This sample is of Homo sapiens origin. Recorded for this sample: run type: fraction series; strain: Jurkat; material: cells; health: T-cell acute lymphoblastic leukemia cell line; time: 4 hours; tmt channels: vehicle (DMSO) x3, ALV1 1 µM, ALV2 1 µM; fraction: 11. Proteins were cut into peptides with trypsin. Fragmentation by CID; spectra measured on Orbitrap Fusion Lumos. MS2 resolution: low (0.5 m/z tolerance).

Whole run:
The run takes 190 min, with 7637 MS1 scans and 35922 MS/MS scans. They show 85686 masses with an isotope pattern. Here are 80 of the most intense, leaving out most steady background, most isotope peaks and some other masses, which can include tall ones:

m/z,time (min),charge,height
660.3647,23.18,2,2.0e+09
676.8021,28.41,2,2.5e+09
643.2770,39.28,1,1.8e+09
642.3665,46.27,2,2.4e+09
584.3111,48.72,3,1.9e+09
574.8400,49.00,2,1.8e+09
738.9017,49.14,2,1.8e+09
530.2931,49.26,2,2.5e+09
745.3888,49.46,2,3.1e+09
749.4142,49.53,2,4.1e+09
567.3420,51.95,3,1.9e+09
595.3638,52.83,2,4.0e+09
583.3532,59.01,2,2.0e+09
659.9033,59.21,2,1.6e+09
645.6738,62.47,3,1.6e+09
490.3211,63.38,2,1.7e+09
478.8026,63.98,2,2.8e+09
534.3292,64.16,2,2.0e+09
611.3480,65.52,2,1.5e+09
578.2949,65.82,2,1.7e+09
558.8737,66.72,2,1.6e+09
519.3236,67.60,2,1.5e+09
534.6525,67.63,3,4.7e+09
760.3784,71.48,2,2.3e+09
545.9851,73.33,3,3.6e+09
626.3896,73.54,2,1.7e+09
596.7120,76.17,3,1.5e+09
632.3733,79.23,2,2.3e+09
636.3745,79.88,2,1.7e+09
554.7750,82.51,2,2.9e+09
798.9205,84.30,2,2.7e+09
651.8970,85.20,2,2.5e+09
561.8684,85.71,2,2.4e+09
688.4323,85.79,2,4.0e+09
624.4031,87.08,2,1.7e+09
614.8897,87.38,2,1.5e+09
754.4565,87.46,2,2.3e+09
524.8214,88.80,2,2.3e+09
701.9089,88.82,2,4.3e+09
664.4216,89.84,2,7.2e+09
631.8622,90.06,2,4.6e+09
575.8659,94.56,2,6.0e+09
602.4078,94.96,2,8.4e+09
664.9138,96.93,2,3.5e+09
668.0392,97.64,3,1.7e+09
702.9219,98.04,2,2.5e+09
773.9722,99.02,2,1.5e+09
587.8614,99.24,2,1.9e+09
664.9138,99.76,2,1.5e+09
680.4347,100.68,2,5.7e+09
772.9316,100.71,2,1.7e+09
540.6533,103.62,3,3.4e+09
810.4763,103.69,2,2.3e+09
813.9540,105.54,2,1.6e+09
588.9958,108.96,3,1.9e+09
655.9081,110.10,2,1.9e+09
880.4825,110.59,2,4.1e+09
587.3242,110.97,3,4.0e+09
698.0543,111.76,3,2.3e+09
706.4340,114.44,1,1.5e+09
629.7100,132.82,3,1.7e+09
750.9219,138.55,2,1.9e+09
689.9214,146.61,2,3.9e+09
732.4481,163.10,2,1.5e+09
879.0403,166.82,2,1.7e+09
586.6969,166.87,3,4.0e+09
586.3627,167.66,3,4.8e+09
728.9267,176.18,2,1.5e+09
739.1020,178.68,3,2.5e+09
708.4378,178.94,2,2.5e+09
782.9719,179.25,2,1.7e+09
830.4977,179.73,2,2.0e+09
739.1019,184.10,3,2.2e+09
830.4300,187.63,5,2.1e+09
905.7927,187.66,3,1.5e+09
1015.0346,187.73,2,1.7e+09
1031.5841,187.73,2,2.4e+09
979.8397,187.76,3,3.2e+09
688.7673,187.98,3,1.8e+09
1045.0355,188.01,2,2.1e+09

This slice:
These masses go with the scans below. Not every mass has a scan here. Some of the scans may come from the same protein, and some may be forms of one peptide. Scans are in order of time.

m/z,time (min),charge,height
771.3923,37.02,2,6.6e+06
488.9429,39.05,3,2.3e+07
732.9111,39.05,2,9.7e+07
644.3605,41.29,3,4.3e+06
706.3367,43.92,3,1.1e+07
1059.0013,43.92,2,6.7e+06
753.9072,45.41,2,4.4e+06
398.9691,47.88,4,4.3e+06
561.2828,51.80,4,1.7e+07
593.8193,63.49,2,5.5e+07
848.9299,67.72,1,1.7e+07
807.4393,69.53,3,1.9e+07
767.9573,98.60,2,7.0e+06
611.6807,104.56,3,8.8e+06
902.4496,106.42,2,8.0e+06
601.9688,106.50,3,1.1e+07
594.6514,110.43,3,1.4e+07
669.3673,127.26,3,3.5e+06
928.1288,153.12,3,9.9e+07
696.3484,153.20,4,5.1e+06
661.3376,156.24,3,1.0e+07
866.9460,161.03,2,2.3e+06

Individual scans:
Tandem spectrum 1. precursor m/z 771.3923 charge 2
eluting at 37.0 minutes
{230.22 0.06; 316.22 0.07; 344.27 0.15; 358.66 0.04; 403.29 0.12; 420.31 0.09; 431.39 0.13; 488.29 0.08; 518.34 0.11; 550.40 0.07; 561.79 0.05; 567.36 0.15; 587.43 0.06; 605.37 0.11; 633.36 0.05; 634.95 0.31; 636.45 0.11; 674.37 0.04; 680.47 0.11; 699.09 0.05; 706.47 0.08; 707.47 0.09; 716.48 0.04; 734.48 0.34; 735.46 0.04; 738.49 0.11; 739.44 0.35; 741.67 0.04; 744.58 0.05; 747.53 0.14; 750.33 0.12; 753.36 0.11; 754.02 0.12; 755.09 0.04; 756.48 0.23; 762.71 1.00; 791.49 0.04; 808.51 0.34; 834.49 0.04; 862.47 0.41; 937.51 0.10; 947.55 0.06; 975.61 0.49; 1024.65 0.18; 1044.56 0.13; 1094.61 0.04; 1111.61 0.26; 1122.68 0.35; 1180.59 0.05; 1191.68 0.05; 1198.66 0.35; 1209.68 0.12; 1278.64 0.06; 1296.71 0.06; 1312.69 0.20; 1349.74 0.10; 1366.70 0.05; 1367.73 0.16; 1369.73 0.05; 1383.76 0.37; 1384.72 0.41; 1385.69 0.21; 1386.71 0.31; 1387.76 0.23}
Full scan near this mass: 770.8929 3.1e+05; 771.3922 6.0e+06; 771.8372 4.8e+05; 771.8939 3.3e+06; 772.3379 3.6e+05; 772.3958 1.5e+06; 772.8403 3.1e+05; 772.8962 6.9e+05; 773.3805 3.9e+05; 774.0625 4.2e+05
Best hit: [TMT6plex]-NSSSEQLFSSAR
Posterior probability: 99%
Could also be: n/a
From: Cell division cycle-associated 7-like protein (CDCA7L, Q96GN5)
Peak annotations: y4 (420.31), y5 (567.36), y6 (680.47), y7 (808.51), y8 (937.51), y9 (1024.65), y10 (1111.61), y11 (1198.66), b1 (344.27), b2 (431.39), b3 (518.34), b4 (605.37), b5 (734.48), b6 (862.47), b7 (975.61), b8 (1122.68), b9 (1209.68), b10 (1296.71), b11 (1367.73), y5-17 (550.40), y7-17 (791.49), y11-18 (1180.59), b4-18 (587.43), b5-18 (716.48), b9-18 (1191.68), b10-18 (1278.64), b11-18 (1349.74), a5 (706.47), a6 (834.49), a7 (947.55), a2 or y4-17 (403.29), precursor-18^2+ (762.71), b5 iso1 (735.46)

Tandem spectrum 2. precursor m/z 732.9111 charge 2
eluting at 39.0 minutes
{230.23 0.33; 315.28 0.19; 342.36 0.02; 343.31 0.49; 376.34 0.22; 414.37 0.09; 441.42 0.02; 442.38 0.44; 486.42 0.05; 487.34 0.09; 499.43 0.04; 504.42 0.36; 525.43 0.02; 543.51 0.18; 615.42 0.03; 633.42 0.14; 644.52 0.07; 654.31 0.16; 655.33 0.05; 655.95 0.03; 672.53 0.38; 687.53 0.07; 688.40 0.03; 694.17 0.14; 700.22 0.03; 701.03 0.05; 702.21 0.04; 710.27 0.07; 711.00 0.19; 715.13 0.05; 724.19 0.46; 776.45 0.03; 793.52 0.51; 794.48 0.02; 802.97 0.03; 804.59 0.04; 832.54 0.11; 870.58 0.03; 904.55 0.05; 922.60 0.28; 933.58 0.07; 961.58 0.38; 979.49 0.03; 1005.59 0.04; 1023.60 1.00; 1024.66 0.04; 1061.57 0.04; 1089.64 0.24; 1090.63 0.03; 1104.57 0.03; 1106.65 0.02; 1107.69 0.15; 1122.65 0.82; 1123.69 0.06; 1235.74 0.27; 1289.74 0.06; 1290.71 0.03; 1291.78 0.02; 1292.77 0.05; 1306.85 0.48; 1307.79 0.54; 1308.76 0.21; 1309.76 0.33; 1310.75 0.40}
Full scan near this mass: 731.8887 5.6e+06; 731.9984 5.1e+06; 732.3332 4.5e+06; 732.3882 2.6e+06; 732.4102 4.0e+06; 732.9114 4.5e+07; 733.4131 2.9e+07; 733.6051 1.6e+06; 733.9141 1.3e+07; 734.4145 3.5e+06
Best hit: [TMT6plex]-LVTEC[Carbamidomethyl]EQK[TMT6plex]
Posterior probability: 99%
Could also be: n/a
From: GA-binding protein alpha chain (GABPA, Q06546)
Peak annotations: y1 (376.34), y2 (504.42), y3 (633.42), y4 (793.52), y5 (922.60), y6 (1023.60), y7 (1122.65), b1 (343.31), b2 (442.38), b3 (543.51), b4 (672.53), b5 (832.54), b6 (961.58), b7 (1089.64), y2-18 (486.42), y2-17 (487.34), y3-18 (615.42), y4-17 (776.45), y5-18 (904.55), y6-18 (1005.59), y7-18 (1104.57), b3-18 (525.43), a1 (315.28), a2 (414.37), a4 (644.52), a5 (804.59), a6 (933.58), precursor-18^2+ (724.19), y4 iso1 (794.48), y6 iso1 (1024.66), b7 iso1 (1090.63), y7 iso1 (1123.69)

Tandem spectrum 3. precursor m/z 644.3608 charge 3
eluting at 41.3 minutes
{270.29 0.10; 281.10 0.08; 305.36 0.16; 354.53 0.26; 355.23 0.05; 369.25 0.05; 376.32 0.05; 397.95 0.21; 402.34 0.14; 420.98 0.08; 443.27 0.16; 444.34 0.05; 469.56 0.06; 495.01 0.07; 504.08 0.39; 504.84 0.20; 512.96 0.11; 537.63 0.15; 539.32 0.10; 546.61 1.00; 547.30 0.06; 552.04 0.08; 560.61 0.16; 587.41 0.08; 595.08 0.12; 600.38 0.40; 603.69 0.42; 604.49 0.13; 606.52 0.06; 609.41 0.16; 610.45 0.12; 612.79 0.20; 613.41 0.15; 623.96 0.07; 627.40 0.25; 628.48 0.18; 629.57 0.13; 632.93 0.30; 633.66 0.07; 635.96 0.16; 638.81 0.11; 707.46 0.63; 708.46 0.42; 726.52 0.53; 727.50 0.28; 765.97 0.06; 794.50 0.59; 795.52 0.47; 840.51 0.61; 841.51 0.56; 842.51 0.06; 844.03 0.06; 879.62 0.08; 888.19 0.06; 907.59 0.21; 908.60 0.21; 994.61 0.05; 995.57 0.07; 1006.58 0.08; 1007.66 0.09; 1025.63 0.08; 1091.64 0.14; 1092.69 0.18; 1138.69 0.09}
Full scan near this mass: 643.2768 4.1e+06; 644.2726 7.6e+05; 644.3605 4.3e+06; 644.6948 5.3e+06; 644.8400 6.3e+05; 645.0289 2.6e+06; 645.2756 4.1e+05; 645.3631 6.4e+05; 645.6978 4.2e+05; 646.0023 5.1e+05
Best hit: [TMT6plex]-VNPSVNPSISPAHGVAR
Posterior probability: 99%
Could also be: n/a
From: Nuclear receptor coactivator 1 (NCOA1, Q15788)
Peak annotations: y4 (402.34), y5 (539.32), y5^2+ (270.29), y6 (610.45), y7 (707.46), y7^2+ (354.53), y8 (794.50), y8^2+ (397.95), y9 (907.59), y10 (994.61), y11 (1091.64), y11^2+ (546.61), y12^2+ (603.69), b2 (443.27), b4 (627.40), b5 (726.52), b6 (840.51), b6^2+ (420.98), b8^2+ (512.96), b10^2+ (612.79), b4-18 (609.41), b8-18 (1006.58), b8-18^2+ (504.08), b9-18^2+ (560.61), precursor-18^3+ (638.81), b2 iso1 (444.34), b5 iso1 (727.50)

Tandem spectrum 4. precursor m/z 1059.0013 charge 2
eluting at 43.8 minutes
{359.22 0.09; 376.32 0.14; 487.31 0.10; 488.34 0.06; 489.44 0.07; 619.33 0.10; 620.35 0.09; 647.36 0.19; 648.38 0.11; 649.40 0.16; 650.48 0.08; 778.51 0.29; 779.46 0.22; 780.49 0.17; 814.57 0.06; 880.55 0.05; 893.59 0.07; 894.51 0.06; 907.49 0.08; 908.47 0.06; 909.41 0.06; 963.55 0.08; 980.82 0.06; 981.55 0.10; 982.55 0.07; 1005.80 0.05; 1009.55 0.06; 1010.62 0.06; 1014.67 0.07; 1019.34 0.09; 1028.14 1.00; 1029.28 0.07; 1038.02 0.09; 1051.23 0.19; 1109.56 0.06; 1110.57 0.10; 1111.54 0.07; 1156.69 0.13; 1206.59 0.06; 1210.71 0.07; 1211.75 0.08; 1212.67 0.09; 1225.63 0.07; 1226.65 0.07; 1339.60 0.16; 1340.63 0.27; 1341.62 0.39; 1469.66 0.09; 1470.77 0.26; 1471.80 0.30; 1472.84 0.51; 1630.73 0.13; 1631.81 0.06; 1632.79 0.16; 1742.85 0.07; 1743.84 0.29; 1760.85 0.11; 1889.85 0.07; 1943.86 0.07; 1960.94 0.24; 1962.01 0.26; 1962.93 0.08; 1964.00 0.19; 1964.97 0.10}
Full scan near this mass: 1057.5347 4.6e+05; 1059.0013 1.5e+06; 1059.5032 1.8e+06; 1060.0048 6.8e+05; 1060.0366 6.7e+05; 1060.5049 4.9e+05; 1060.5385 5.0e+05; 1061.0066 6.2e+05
Best hit: [TMT6plex]-EQC[Carbamidomethyl]PYTSEDEC[Carbamidomethyl]IK[TMT6plex]
Posterior probability: 99%
Could also be: n/a
From: Protein mono-ADP-ribosyltransferase PARP14 (PARP14, Q460N5)
Peak annotations: y1 (376.32), y2 (489.44), y3 (649.40), y4 (778.51), y5 (893.59), y7 (1109.56), y8 (1210.71), y10 (1470.77), y11 (1630.73), b1 (359.22), b2 (487.31), b3 (647.36), b5 (907.49), b9 (1339.60), b8-18 (1206.59), a3 (619.33), y3 iso1 (650.48), b5 iso1 (908.47), y11 iso1 (1631.81)

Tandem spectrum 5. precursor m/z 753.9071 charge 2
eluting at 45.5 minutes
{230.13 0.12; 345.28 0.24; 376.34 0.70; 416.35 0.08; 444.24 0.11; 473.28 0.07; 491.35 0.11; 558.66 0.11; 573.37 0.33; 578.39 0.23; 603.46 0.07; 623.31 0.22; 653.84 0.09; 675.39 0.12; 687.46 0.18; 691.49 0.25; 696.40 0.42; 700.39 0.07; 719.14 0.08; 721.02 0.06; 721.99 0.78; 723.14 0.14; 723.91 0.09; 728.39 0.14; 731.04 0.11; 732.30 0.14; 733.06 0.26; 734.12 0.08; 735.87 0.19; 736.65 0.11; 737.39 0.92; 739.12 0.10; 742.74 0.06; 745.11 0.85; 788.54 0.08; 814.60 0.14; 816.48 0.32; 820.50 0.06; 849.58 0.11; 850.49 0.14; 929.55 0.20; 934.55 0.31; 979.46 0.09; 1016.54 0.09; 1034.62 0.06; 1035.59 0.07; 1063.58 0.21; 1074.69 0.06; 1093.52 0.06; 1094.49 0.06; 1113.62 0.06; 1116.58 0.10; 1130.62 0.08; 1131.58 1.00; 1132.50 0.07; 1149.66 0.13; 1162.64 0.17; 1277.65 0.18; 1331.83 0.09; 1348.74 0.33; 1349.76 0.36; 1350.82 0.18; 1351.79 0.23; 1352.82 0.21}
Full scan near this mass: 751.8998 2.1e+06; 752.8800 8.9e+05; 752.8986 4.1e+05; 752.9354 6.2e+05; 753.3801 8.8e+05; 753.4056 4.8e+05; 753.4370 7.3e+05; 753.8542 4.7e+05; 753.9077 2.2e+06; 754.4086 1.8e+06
Best hit: [TMT6plex]-DVENELSDK[TMT6plex]
Posterior probability: 99%
Could also be: n/a
From: Chromatin-remodeling ATPase INO80 (INO80, Q9ULG1)
Peak annotations: y1 (376.34), y2 (491.35), y3 (578.39), y4 (691.49), y5 (820.50), y6 (934.55), y7 (1063.58), y8 (1162.64), b1 (345.28), b2 (444.24), b3 (573.37), b4 (687.46), b5 (816.48), b6 (929.55), b7 (1016.54), b8 (1131.58), y2-18 (473.28), b8-18 (1113.62), a2 (416.35), precursor-18^2+ (745.11), b8 iso1 (1132.50)

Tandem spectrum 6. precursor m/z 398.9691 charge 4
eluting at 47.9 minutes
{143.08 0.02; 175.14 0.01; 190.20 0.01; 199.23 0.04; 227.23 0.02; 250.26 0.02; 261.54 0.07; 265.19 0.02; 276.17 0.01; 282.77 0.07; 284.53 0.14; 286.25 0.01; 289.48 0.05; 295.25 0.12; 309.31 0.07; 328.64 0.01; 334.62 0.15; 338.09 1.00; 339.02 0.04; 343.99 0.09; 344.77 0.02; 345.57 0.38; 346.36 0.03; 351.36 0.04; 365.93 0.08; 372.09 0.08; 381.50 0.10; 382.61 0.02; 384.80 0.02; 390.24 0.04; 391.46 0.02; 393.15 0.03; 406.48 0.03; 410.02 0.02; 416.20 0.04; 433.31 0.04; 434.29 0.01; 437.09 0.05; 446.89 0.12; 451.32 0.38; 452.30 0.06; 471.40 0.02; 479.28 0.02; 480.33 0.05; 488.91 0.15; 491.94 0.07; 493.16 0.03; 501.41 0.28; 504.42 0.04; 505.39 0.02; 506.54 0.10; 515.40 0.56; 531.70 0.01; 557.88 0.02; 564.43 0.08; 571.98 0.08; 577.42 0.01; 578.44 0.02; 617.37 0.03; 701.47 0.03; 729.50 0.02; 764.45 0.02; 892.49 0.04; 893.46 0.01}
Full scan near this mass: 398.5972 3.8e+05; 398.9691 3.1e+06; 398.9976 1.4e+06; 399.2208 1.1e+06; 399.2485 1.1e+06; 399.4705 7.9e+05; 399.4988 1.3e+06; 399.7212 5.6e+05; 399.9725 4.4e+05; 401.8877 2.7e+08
Best hit: [TMT6plex]-YSHFQHLLYR
Posterior probability: 99%
Could also be: n/a
From: BLOC-2 complex member HPS3 (HPS3, Q969F9)
Peak annotations: y2 (338.09), y3 (451.32), y4 (564.43), y4^2+ (282.77), y5 (701.47), y5^2+ (351.36), y7^2+ (488.91), y8^3+ (372.09), b1 (393.15), b2 (480.33), b3 (617.37), b3^2+ (309.31), b5 (892.49), b5^2+ (446.89), b6^2+ (515.40), b6^3+ (343.99), b7^2+ (571.98), y3-18 (433.31), b6-18^2+ (506.54), y3-18 iso1 (434.29), b5 iso1 (893.46)

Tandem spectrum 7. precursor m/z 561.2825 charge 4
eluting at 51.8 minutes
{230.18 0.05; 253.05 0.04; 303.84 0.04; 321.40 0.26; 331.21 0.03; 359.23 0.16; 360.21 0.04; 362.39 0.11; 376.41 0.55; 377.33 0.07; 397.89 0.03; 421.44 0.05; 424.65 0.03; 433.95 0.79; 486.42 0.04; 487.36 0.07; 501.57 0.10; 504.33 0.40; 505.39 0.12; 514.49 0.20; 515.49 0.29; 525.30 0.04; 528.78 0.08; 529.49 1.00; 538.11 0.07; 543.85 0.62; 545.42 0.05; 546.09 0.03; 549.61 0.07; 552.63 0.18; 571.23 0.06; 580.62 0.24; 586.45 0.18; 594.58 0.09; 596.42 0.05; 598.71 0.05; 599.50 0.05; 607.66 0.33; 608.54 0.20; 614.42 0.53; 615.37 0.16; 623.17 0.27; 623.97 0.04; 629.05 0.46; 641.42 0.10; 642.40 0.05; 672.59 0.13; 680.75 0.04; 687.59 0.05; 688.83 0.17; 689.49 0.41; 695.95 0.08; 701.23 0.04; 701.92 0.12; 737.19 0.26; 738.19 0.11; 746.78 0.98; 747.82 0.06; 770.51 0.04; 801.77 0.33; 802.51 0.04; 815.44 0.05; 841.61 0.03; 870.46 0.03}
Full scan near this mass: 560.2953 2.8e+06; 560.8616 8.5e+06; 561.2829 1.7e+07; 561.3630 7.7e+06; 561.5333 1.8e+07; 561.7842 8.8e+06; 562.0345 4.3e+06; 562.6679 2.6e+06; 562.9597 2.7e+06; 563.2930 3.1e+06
Best hit: [TMT6plex]-EPSAHDYWWAEHQK[TMT6plex]
Posterior probability: 99%
Could also be: n/a
From: DNA-dependent metalloprotease SPRTN (SPRTN, Q9H040)
Peak annotations: y1 (376.41), y2 (504.33), y3 (641.42), y3^2+ (321.40), y4 (770.51), y6^2+ (514.49), y7^2+ (607.66), y8^2+ (688.83), y9^2+ (746.78), y10^3+ (543.85), y13^3+ (629.05), b1 (359.23), b4 (614.42), b6^2+ (433.95), b10^2+ (737.19), b11^2+ (801.77), b12^3+ (580.62), y2-17 (487.36), b3-18 (525.30), a1 (331.21), a4 (586.45), b7^2+ or a3 (515.49), b1 iso1 (360.21), y1 iso1 (377.33), y2 iso1 (505.39), b4 iso1 (615.37), y3 iso1 (642.40)

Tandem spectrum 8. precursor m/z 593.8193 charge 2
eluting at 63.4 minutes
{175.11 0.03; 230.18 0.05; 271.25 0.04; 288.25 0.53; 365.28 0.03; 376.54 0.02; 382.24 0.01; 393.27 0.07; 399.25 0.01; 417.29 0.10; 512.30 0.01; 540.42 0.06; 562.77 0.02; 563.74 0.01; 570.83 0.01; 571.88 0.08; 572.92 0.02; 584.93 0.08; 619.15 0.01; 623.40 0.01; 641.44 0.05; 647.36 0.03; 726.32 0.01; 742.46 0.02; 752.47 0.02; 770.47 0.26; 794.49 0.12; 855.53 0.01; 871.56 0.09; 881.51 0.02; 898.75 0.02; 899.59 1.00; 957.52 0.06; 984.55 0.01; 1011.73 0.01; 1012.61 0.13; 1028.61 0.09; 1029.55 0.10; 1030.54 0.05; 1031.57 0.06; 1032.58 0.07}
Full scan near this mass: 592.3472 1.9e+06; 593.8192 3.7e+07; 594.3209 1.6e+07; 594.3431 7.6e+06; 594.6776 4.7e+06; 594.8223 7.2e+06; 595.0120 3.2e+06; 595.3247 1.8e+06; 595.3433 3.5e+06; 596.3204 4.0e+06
Best hit: [TMT6plex]-YFTEELR
Posterior probability: 99%
Could also be: n/a
From: Cell division cycle-associated 7-like protein (CDCA7L, Q96GN5)
Peak annotations: y1 (175.11), y2 (288.25), y3 (417.29), y5 (647.36), y6 (794.49), b1 (393.27), b2 (540.42), b3 (641.44), b4 (770.47), b5 (899.59), b6 (1012.61), y2-17 (271.25), b3-18 (623.40), b4-18 (752.47), b5-18 (881.51), a1 (365.28), a4 (742.46), a5 (871.56), precursor-18^2+ (584.93)

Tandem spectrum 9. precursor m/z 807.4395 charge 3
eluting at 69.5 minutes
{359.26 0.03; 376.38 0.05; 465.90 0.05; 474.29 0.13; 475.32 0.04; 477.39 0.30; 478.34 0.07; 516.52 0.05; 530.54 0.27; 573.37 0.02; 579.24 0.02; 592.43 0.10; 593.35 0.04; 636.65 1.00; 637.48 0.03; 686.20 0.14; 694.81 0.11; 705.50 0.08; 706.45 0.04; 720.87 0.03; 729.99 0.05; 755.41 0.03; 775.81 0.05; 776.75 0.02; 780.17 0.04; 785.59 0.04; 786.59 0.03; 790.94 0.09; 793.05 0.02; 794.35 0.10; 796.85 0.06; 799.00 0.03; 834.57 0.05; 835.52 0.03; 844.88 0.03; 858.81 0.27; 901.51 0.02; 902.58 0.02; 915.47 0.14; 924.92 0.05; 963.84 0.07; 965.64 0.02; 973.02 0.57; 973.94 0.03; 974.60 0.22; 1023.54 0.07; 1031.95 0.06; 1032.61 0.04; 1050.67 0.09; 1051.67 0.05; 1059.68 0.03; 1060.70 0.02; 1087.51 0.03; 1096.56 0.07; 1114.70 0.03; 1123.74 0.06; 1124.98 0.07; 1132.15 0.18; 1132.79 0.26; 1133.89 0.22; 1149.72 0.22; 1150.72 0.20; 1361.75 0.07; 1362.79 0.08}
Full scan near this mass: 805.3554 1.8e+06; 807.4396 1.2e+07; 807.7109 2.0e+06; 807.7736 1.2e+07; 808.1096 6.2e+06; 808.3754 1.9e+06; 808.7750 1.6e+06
Best hit: [TMT6plex]-EDVK[TMT6plex]EPDVSEELDTK[TMT6plex]
Posterior probability: 99%
Could also be: n/a
From: Protein mono-ADP-ribosyltransferase PARP14 (PARP14, Q460N5)
Peak annotations: y1 (376.38), y2 (477.39), y3 (592.43), y4 (705.50), y5 (834.57), y7 (1050.67), y8 (1149.72), y10 (1361.75), b1 (359.26), b2 (474.29), b3 (573.37), b4^2+ (465.90), b5 (1059.68), b5^2+ (530.54), b7^2+ (636.65), b8^2+ (686.20), b10^2+ (794.35), b11^2+ (858.81), y7-18 (1032.61), b12^2+ or y12-18^2+ (915.47), b2 iso1 (475.32), y2 iso1 (478.34), y3 iso1 (593.35), y4 iso1 (706.45), y5 iso1 (835.52), y7 iso1 (1051.67), b5 iso1 (1060.70), y8 iso1 (1150.72)

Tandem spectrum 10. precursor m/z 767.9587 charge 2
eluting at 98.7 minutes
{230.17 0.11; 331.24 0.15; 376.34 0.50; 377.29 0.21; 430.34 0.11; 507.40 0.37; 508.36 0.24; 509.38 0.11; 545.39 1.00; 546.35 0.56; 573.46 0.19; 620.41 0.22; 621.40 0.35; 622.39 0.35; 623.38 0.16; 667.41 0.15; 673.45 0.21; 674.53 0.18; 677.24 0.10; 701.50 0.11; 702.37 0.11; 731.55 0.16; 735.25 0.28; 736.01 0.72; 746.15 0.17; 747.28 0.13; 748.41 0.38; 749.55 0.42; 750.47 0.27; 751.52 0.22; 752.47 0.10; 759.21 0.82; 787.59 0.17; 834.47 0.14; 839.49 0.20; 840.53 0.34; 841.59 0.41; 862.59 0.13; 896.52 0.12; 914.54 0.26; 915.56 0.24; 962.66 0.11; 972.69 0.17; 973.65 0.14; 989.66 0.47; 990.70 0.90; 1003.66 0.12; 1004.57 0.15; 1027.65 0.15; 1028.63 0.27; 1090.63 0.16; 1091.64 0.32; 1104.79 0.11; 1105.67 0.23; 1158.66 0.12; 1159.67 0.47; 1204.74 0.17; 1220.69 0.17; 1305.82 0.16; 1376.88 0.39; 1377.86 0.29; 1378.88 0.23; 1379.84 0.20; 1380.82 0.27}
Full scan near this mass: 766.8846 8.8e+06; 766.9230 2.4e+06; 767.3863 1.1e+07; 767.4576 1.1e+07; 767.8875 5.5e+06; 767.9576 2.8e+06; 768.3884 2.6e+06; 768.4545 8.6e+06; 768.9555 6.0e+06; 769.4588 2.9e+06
Best hit: [TMT6plex]-TVDQIQLMK[TMT6plex] at M+1
Posterior probability: 98%
Could also be: n/a
From: Nuclear receptor coactivator 1 (NCOA1, Q15788)
Peak annotations: y1 (376.34), y2 (507.40), y3 (620.41), y4 (748.41), y6 (989.66), y7 (1104.79), b1 (331.24), b2 (430.34), b3 (545.39), b4 (673.45), b6 (914.54), b7 (1027.65), b8 (1158.66), b6-18 (896.52)

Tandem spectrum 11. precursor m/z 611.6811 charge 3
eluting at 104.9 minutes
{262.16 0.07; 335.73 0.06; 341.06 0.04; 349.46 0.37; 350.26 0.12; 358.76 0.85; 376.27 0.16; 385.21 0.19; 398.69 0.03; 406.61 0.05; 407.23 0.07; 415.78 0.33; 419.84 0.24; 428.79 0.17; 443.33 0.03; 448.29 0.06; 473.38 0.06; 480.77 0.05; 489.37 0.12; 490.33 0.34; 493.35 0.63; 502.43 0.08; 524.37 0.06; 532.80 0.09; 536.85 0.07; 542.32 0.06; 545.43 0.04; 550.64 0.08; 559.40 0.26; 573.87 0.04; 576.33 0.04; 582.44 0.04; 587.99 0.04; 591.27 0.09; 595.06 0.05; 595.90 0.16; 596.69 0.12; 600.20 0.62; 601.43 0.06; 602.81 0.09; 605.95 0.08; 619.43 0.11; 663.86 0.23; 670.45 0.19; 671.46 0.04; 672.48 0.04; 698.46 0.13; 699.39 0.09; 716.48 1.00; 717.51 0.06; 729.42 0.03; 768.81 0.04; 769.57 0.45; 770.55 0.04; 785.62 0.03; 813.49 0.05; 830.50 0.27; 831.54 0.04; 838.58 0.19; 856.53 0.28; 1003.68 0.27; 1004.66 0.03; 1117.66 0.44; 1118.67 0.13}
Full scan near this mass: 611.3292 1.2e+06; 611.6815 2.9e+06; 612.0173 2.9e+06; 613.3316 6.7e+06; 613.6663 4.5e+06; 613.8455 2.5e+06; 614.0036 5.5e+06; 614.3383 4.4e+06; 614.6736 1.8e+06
Best hit: [TMT6plex]-VNVQVSFNPENK[TMT6plex]
Posterior probability: 99%
Could also be: n/a
From: Protein mono-ADP-ribosyltransferase PARP14 (PARP14, Q460N5)
Peak annotations: y1 (376.27), y2 (490.33), y3 (619.43), y4 (716.48), y4^2+ (358.76), y5 (830.50), y5^2+ (415.78), y6^2+ (489.37), y7^2+ (532.80), y8^2+ (582.44), b2 (443.33), b3 (542.32), b4 (670.45), b5 (769.57), b6 (856.53), b6^2+ (428.79), b7 (1003.68), b7^2+ (502.43), b8 (1117.66), b8^2+ (559.40), b11^2+ (729.42), y2-17 (473.38), y4-18 (698.46), y5-17 (813.49), b6-18 (838.58), b6-18^2+ (419.84), b7-18^2+ (493.35), b8-18^2+ (550.64), b4 iso1 (671.46), y4 iso1 (717.51), b5 iso1 (770.55), y5 iso1 (831.54), b7 iso1 (1004.66), b8 iso1 (1118.67)

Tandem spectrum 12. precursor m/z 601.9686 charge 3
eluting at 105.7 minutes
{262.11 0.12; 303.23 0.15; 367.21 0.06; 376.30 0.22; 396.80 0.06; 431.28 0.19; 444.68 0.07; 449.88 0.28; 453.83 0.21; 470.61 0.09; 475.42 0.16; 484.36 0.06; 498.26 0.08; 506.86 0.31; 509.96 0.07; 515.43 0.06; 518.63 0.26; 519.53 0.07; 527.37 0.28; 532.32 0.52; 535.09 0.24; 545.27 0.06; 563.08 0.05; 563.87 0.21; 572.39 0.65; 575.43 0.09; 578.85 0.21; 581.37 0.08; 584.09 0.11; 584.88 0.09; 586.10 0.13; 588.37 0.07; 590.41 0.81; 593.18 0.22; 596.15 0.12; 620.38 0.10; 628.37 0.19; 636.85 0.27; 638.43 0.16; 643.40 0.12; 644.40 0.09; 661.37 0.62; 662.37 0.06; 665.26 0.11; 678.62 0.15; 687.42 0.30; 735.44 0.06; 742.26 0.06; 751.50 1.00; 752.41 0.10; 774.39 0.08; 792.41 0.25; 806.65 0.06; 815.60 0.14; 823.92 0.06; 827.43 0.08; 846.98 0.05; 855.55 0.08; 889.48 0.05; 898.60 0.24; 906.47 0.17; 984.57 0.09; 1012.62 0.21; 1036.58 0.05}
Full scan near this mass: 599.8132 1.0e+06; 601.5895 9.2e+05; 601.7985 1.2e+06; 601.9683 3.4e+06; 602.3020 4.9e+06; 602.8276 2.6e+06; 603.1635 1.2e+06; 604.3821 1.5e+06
Best hit: [TMT6plex]-GYTSIFNMETQQR
Posterior probability: 99%
Could also be: n/a
From: Striatin (STRN, O43815)
Peak annotations: y2 (303.23), y3 (431.28), y4 (532.32), y5 (661.37), y6 (792.41), y6^2+ (396.80), y7 (906.47), y7^2+ (453.83), y8^2+ (527.37), y9^2+ (584.09), b4 (638.43), b6 (898.60), b6^2+ (449.88), b7 (1012.62), b7^2+ (506.86), b8^2+ (572.39), b9^2+ (636.85), b10^2+ (687.42), b12^2+ (815.60), y5-18 (643.40), y6-18 (774.39), y7-17 (889.48), y8-17 (1036.58), b4-18 (620.38), b5 or b11^2+ (751.50), precursor-18^3+ (596.15), y5 iso1 (662.37)

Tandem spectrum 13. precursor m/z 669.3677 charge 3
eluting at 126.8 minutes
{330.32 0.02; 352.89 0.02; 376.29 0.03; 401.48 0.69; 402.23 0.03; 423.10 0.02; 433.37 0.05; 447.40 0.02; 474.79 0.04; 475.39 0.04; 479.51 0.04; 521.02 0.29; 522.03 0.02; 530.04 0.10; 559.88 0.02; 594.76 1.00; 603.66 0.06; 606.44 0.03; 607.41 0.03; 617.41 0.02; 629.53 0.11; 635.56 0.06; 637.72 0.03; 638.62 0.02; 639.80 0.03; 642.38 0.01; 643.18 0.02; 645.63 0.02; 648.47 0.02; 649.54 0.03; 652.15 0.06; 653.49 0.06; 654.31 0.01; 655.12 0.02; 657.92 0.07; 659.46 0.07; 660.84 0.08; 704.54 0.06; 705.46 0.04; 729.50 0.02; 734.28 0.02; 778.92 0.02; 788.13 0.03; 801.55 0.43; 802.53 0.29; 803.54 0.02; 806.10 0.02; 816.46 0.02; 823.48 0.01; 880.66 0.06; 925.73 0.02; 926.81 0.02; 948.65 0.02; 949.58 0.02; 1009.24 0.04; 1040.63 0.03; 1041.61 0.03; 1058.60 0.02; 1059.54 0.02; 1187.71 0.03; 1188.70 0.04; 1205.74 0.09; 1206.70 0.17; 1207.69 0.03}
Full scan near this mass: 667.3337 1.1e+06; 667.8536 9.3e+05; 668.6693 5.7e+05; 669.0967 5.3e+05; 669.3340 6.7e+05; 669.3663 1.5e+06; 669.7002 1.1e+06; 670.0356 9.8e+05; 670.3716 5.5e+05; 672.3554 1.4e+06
Best hit: [TMT6plex]-ADEVEALTFPPSSGK[TMT6plex]
Posterior probability: 99%
Could also be: n/a
From: Striatin (STRN, O43815)
Peak annotations: y1 (376.29), y2 (433.37), y4 (607.41), y5 (704.54), y5^2+ (352.89), y6 (801.55), y6^2+ (401.48), y7 (948.65), y7^2+ (474.79), b7^2+ (479.51), b8 (1058.60), b8^2+ (530.04), b9 (1205.74), b10^2+ (652.15), b8-18 (1040.63), b8-18^2+ (521.02), b9-18 (1187.71), b9-18^2+ (594.76)

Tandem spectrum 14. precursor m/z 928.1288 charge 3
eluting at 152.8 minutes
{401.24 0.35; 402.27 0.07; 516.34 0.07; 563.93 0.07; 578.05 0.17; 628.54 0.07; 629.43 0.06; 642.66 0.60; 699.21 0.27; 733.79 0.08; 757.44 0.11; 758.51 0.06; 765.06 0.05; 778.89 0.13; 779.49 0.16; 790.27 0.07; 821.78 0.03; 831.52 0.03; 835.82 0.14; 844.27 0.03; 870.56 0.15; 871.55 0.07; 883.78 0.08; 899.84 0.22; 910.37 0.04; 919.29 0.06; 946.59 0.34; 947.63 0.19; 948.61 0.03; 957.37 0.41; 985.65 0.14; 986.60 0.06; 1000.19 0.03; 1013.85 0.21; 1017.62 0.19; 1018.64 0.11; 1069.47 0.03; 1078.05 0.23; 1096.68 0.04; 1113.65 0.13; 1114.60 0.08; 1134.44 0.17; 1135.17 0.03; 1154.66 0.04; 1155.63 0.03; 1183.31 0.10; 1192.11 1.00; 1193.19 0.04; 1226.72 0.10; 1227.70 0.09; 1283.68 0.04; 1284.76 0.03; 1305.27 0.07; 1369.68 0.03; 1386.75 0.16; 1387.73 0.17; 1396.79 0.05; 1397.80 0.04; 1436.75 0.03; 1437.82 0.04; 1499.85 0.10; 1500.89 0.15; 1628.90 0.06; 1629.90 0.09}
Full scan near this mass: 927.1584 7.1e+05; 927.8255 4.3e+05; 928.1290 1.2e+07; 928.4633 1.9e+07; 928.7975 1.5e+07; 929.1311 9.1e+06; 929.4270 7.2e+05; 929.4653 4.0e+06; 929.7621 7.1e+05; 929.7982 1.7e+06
Best hit: [TMT6plex]-LQC[Carbamidomethyl]SLDAHEIC[Carbamidomethyl]LQDIQLDPER
Posterior probability: 99%
Could also be: n/a
From: GA-binding protein alpha chain (GABPA, Q06546)
Peak annotations: y3 (401.24), y4 (516.34), y6 (757.44), y7 (870.56), y8 (985.65), y9 (1113.65), y10 (1226.72), y11 (1386.75), y12 (1499.85), y13 (1628.90), y14^2+ (883.78), y15^2+ (919.29), b5 (831.52), b6 (946.59), b7 (1017.62), b8 (1154.66), b8^2+ (578.05), b9 (1283.68), b9^2+ (642.66), b10 (1396.79), b10^2+ (699.21), b11^2+ (778.89), b12^2+ (835.82), b13^2+ (899.84), b14^2+ (957.37), b15^2+ (1013.85), b17^2+ (1134.44), y9-17 (1096.68), y11-17 (1369.68), y3 iso1 (402.27), y6 iso1 (758.51), y7 iso1 (871.55), b6 iso1 (947.63), y8 iso1 (986.60), b7 iso1 (1018.64), y9 iso1 (1114.60), b8 iso1 (1155.63), y10 iso1 (1227.70), b9 iso1 (1284.76), y11 iso1 (1387.73), b10 iso1 (1397.80)

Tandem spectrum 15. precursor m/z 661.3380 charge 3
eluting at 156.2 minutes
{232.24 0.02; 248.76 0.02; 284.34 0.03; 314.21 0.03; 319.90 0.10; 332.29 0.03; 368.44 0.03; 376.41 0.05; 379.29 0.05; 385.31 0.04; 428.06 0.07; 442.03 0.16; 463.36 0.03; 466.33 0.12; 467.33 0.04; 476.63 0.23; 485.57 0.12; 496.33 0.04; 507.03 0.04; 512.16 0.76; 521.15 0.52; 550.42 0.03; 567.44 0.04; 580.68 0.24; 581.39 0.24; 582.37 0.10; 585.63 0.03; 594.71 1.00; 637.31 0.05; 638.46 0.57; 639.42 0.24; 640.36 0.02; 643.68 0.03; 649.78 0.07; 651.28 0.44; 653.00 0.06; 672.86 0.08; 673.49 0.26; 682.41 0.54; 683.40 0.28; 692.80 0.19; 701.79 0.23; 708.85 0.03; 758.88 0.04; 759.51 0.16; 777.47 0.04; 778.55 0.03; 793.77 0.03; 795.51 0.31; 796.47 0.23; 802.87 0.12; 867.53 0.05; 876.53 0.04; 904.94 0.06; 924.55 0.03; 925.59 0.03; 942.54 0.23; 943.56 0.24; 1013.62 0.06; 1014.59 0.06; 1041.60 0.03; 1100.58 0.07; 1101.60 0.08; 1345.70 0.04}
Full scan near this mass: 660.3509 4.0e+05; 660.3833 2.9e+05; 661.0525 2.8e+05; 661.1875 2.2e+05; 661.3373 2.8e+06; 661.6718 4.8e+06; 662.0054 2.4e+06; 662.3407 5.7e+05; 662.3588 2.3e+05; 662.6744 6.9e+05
Best hit: [TMT6plex]-EHAAPFSAFLTDSFGR
Posterior probability: 99%
Could also be: n/a
From: Molybdenum cofactor biosynthesis protein 1 (MOCS1, Q9NZB8)
Peak annotations: y2 (232.24), y3 (379.29), y4 (466.33), y5 (581.39), y6 (682.41), y7 (795.51), y8 (942.54), y9 (1013.62), y10 (1100.58), y12^2+ (672.86), b2 (496.33), b2^2+ (248.76), b3 (567.44), b3^2+ (284.34), b4 (638.46), b4^2+ (319.90), b5^2+ (368.44), b6^2+ (442.03), b7^2+ (485.57), b8^2+ (521.15), b9^2+ (594.71), b10^2+ (651.28), b11^2+ (701.79), b12^2+ (758.88), b13^2+ (802.87), y7-18 (777.47), y8-18 (924.55), b8-18^2+ (512.16), y4 iso1 (467.33), y5 iso1 (582.37), b4 iso1 (639.42), y6 iso1 (683.40)

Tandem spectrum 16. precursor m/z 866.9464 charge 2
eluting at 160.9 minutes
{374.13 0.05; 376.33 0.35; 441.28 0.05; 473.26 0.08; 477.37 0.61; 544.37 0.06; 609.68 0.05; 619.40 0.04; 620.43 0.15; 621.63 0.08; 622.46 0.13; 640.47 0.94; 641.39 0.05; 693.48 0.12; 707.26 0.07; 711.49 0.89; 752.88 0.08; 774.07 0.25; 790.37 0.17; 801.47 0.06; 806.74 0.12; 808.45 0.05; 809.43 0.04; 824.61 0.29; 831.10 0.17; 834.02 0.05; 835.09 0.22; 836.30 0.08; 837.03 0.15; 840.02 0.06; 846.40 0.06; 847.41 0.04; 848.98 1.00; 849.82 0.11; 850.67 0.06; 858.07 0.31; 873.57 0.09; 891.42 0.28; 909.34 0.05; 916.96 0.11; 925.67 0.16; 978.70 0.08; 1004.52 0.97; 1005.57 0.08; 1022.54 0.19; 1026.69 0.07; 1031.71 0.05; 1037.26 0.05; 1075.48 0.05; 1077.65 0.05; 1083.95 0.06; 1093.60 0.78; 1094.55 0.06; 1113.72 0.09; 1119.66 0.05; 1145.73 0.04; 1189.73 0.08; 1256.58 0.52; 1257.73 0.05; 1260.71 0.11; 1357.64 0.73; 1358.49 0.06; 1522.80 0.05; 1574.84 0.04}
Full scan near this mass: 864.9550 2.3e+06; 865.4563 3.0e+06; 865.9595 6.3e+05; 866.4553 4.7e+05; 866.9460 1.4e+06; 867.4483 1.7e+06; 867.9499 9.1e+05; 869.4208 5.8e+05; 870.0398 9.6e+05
Best hit: [Acetyl]-SDEVFSTTLAYTK[TMT6plex]
Posterior probability: 99%
Could also be: n/a
From: Microtubule-associated protein 9 (MAP9, Q49MG5)
Peak annotations: y1 (376.33), y2 (477.37), y3 (640.47), y4 (711.49), y5 (824.61), y6 (925.67), y7 (1026.69), y8 (1113.72), y9 (1260.71), b3 (374.13), b4 (473.26), b5 (620.43), b6 (707.26), b7 (808.45), b8 (909.34), b9 (1022.54), b10 (1093.60), b11 (1256.58), b12 (1357.64), y3-18 (622.46), y4-18 (693.48), b7-18 (790.37), b8-18 (891.42), b9-18 (1004.52), b10-18 (1075.48), precursor-18^2+ (858.07), y3 iso1 (641.39), b9-18 iso1 (1005.57), b10 iso1 (1094.55), b11 iso1 (1257.73), b12 iso1 (1358.49)

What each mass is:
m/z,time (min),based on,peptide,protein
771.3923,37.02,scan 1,[TMT6plex]-NSSSEQLFSSAR,CDCA7L
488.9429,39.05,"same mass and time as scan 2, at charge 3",[TMT6plex]-LVTEC[Carbamidomethyl]EQK[TMT6plex],GABPA
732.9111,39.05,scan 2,[TMT6plex]-LVTEC[Carbamidomethyl]EQK[TMT6plex],GABPA
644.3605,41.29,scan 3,[TMT6plex]-VNPSVNPSISPAHGVAR,NCOA1
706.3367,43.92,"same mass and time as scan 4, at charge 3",[TMT6plex]-EQC[Carbamidomethyl]PYTSEDEC[Carbamidomethyl]IK[TMT6plex],PARP14
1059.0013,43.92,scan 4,[TMT6plex]-EQC[Carbamidomethyl]PYTSEDEC[Carbamidomethyl]IK[TMT6plex],PARP14
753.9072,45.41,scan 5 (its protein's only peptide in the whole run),[TMT6plex]-DVENELSDK[TMT6plex],INO80 (rests on one peptide)
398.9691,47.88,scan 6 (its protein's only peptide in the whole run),[TMT6plex]-YSHFQHLLYR,HPS3 (rests on one peptide)
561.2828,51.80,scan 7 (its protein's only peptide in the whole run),[TMT6plex]-EPSAHDYWWAEHQK[TMT6plex],SPRTN (rests on one peptide)
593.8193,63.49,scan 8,[TMT6plex]-YFTEELR,CDCA7L
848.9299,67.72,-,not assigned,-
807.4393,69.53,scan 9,[TMT6plex]-EDVK[TMT6plex]EPDVSEELDTK[TMT6plex],PARP14
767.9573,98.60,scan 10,[TMT6plex]-TVDQIQLMK[TMT6plex] at M+1,NCOA1
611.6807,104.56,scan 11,[TMT6plex]-VNVQVSFNPENK[TMT6plex],PARP14
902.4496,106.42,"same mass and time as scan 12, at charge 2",[TMT6plex]-GYTSIFNMETQQR,STRN
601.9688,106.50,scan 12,[TMT6plex]-GYTSIFNMETQQR,STRN
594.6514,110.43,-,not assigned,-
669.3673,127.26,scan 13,[TMT6plex]-ADEVEALTFPPSSGK[TMT6plex],STRN
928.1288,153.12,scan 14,[TMT6plex]-LQC[Carbamidomethyl]SLDAHEIC[Carbamidomethyl]LQDIQLDPER,GABPA
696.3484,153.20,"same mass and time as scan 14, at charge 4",[TMT6plex]-LQC[Carbamidomethyl]SLDAHEIC[Carbamidomethyl]LQDIQLDPER,GABPA
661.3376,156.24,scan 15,[TMT6plex]-EHAAPFSAFLTDSFGR,MOCS1
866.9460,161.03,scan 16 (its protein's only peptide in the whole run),[Acetyl]-SDEVFSTTLAYTK[TMT6plex],MAP9 (rests on one peptide)

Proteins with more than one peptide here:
- Scans 1 and 8: 2 peptides of Cell division cycle-associated 7-like protein (CDCA7L, Q96GN5). These scans cover residues 64-70 and 160-171 of its 454 residues.
- Scans 2 and 14: 2 peptides of GA-binding protein alpha chain (GABPA, Q06546). These scans cover residues 59-79 and 417-424 of its 454 residues.
- Scans 3 and 10: 2 peptides of Nuclear receptor coactivator 1 (NCOA1, Q15788). These scans cover residues 73-81 and 386-402 of its 1441 residues.
- Scans 4, 9 and 11: 3 peptides of Protein mono-ADP-ribosyltransferase PARP14 (PARP14, Q460N5). These scans cover residues 113-127, 700-711 and 1453-1465 of its 1801 residues.
- Scans 12 and 13: 2 peptides of Striatin (STRN, O43815). These scans cover residues 393-407 and 637-649 of its 780 residues.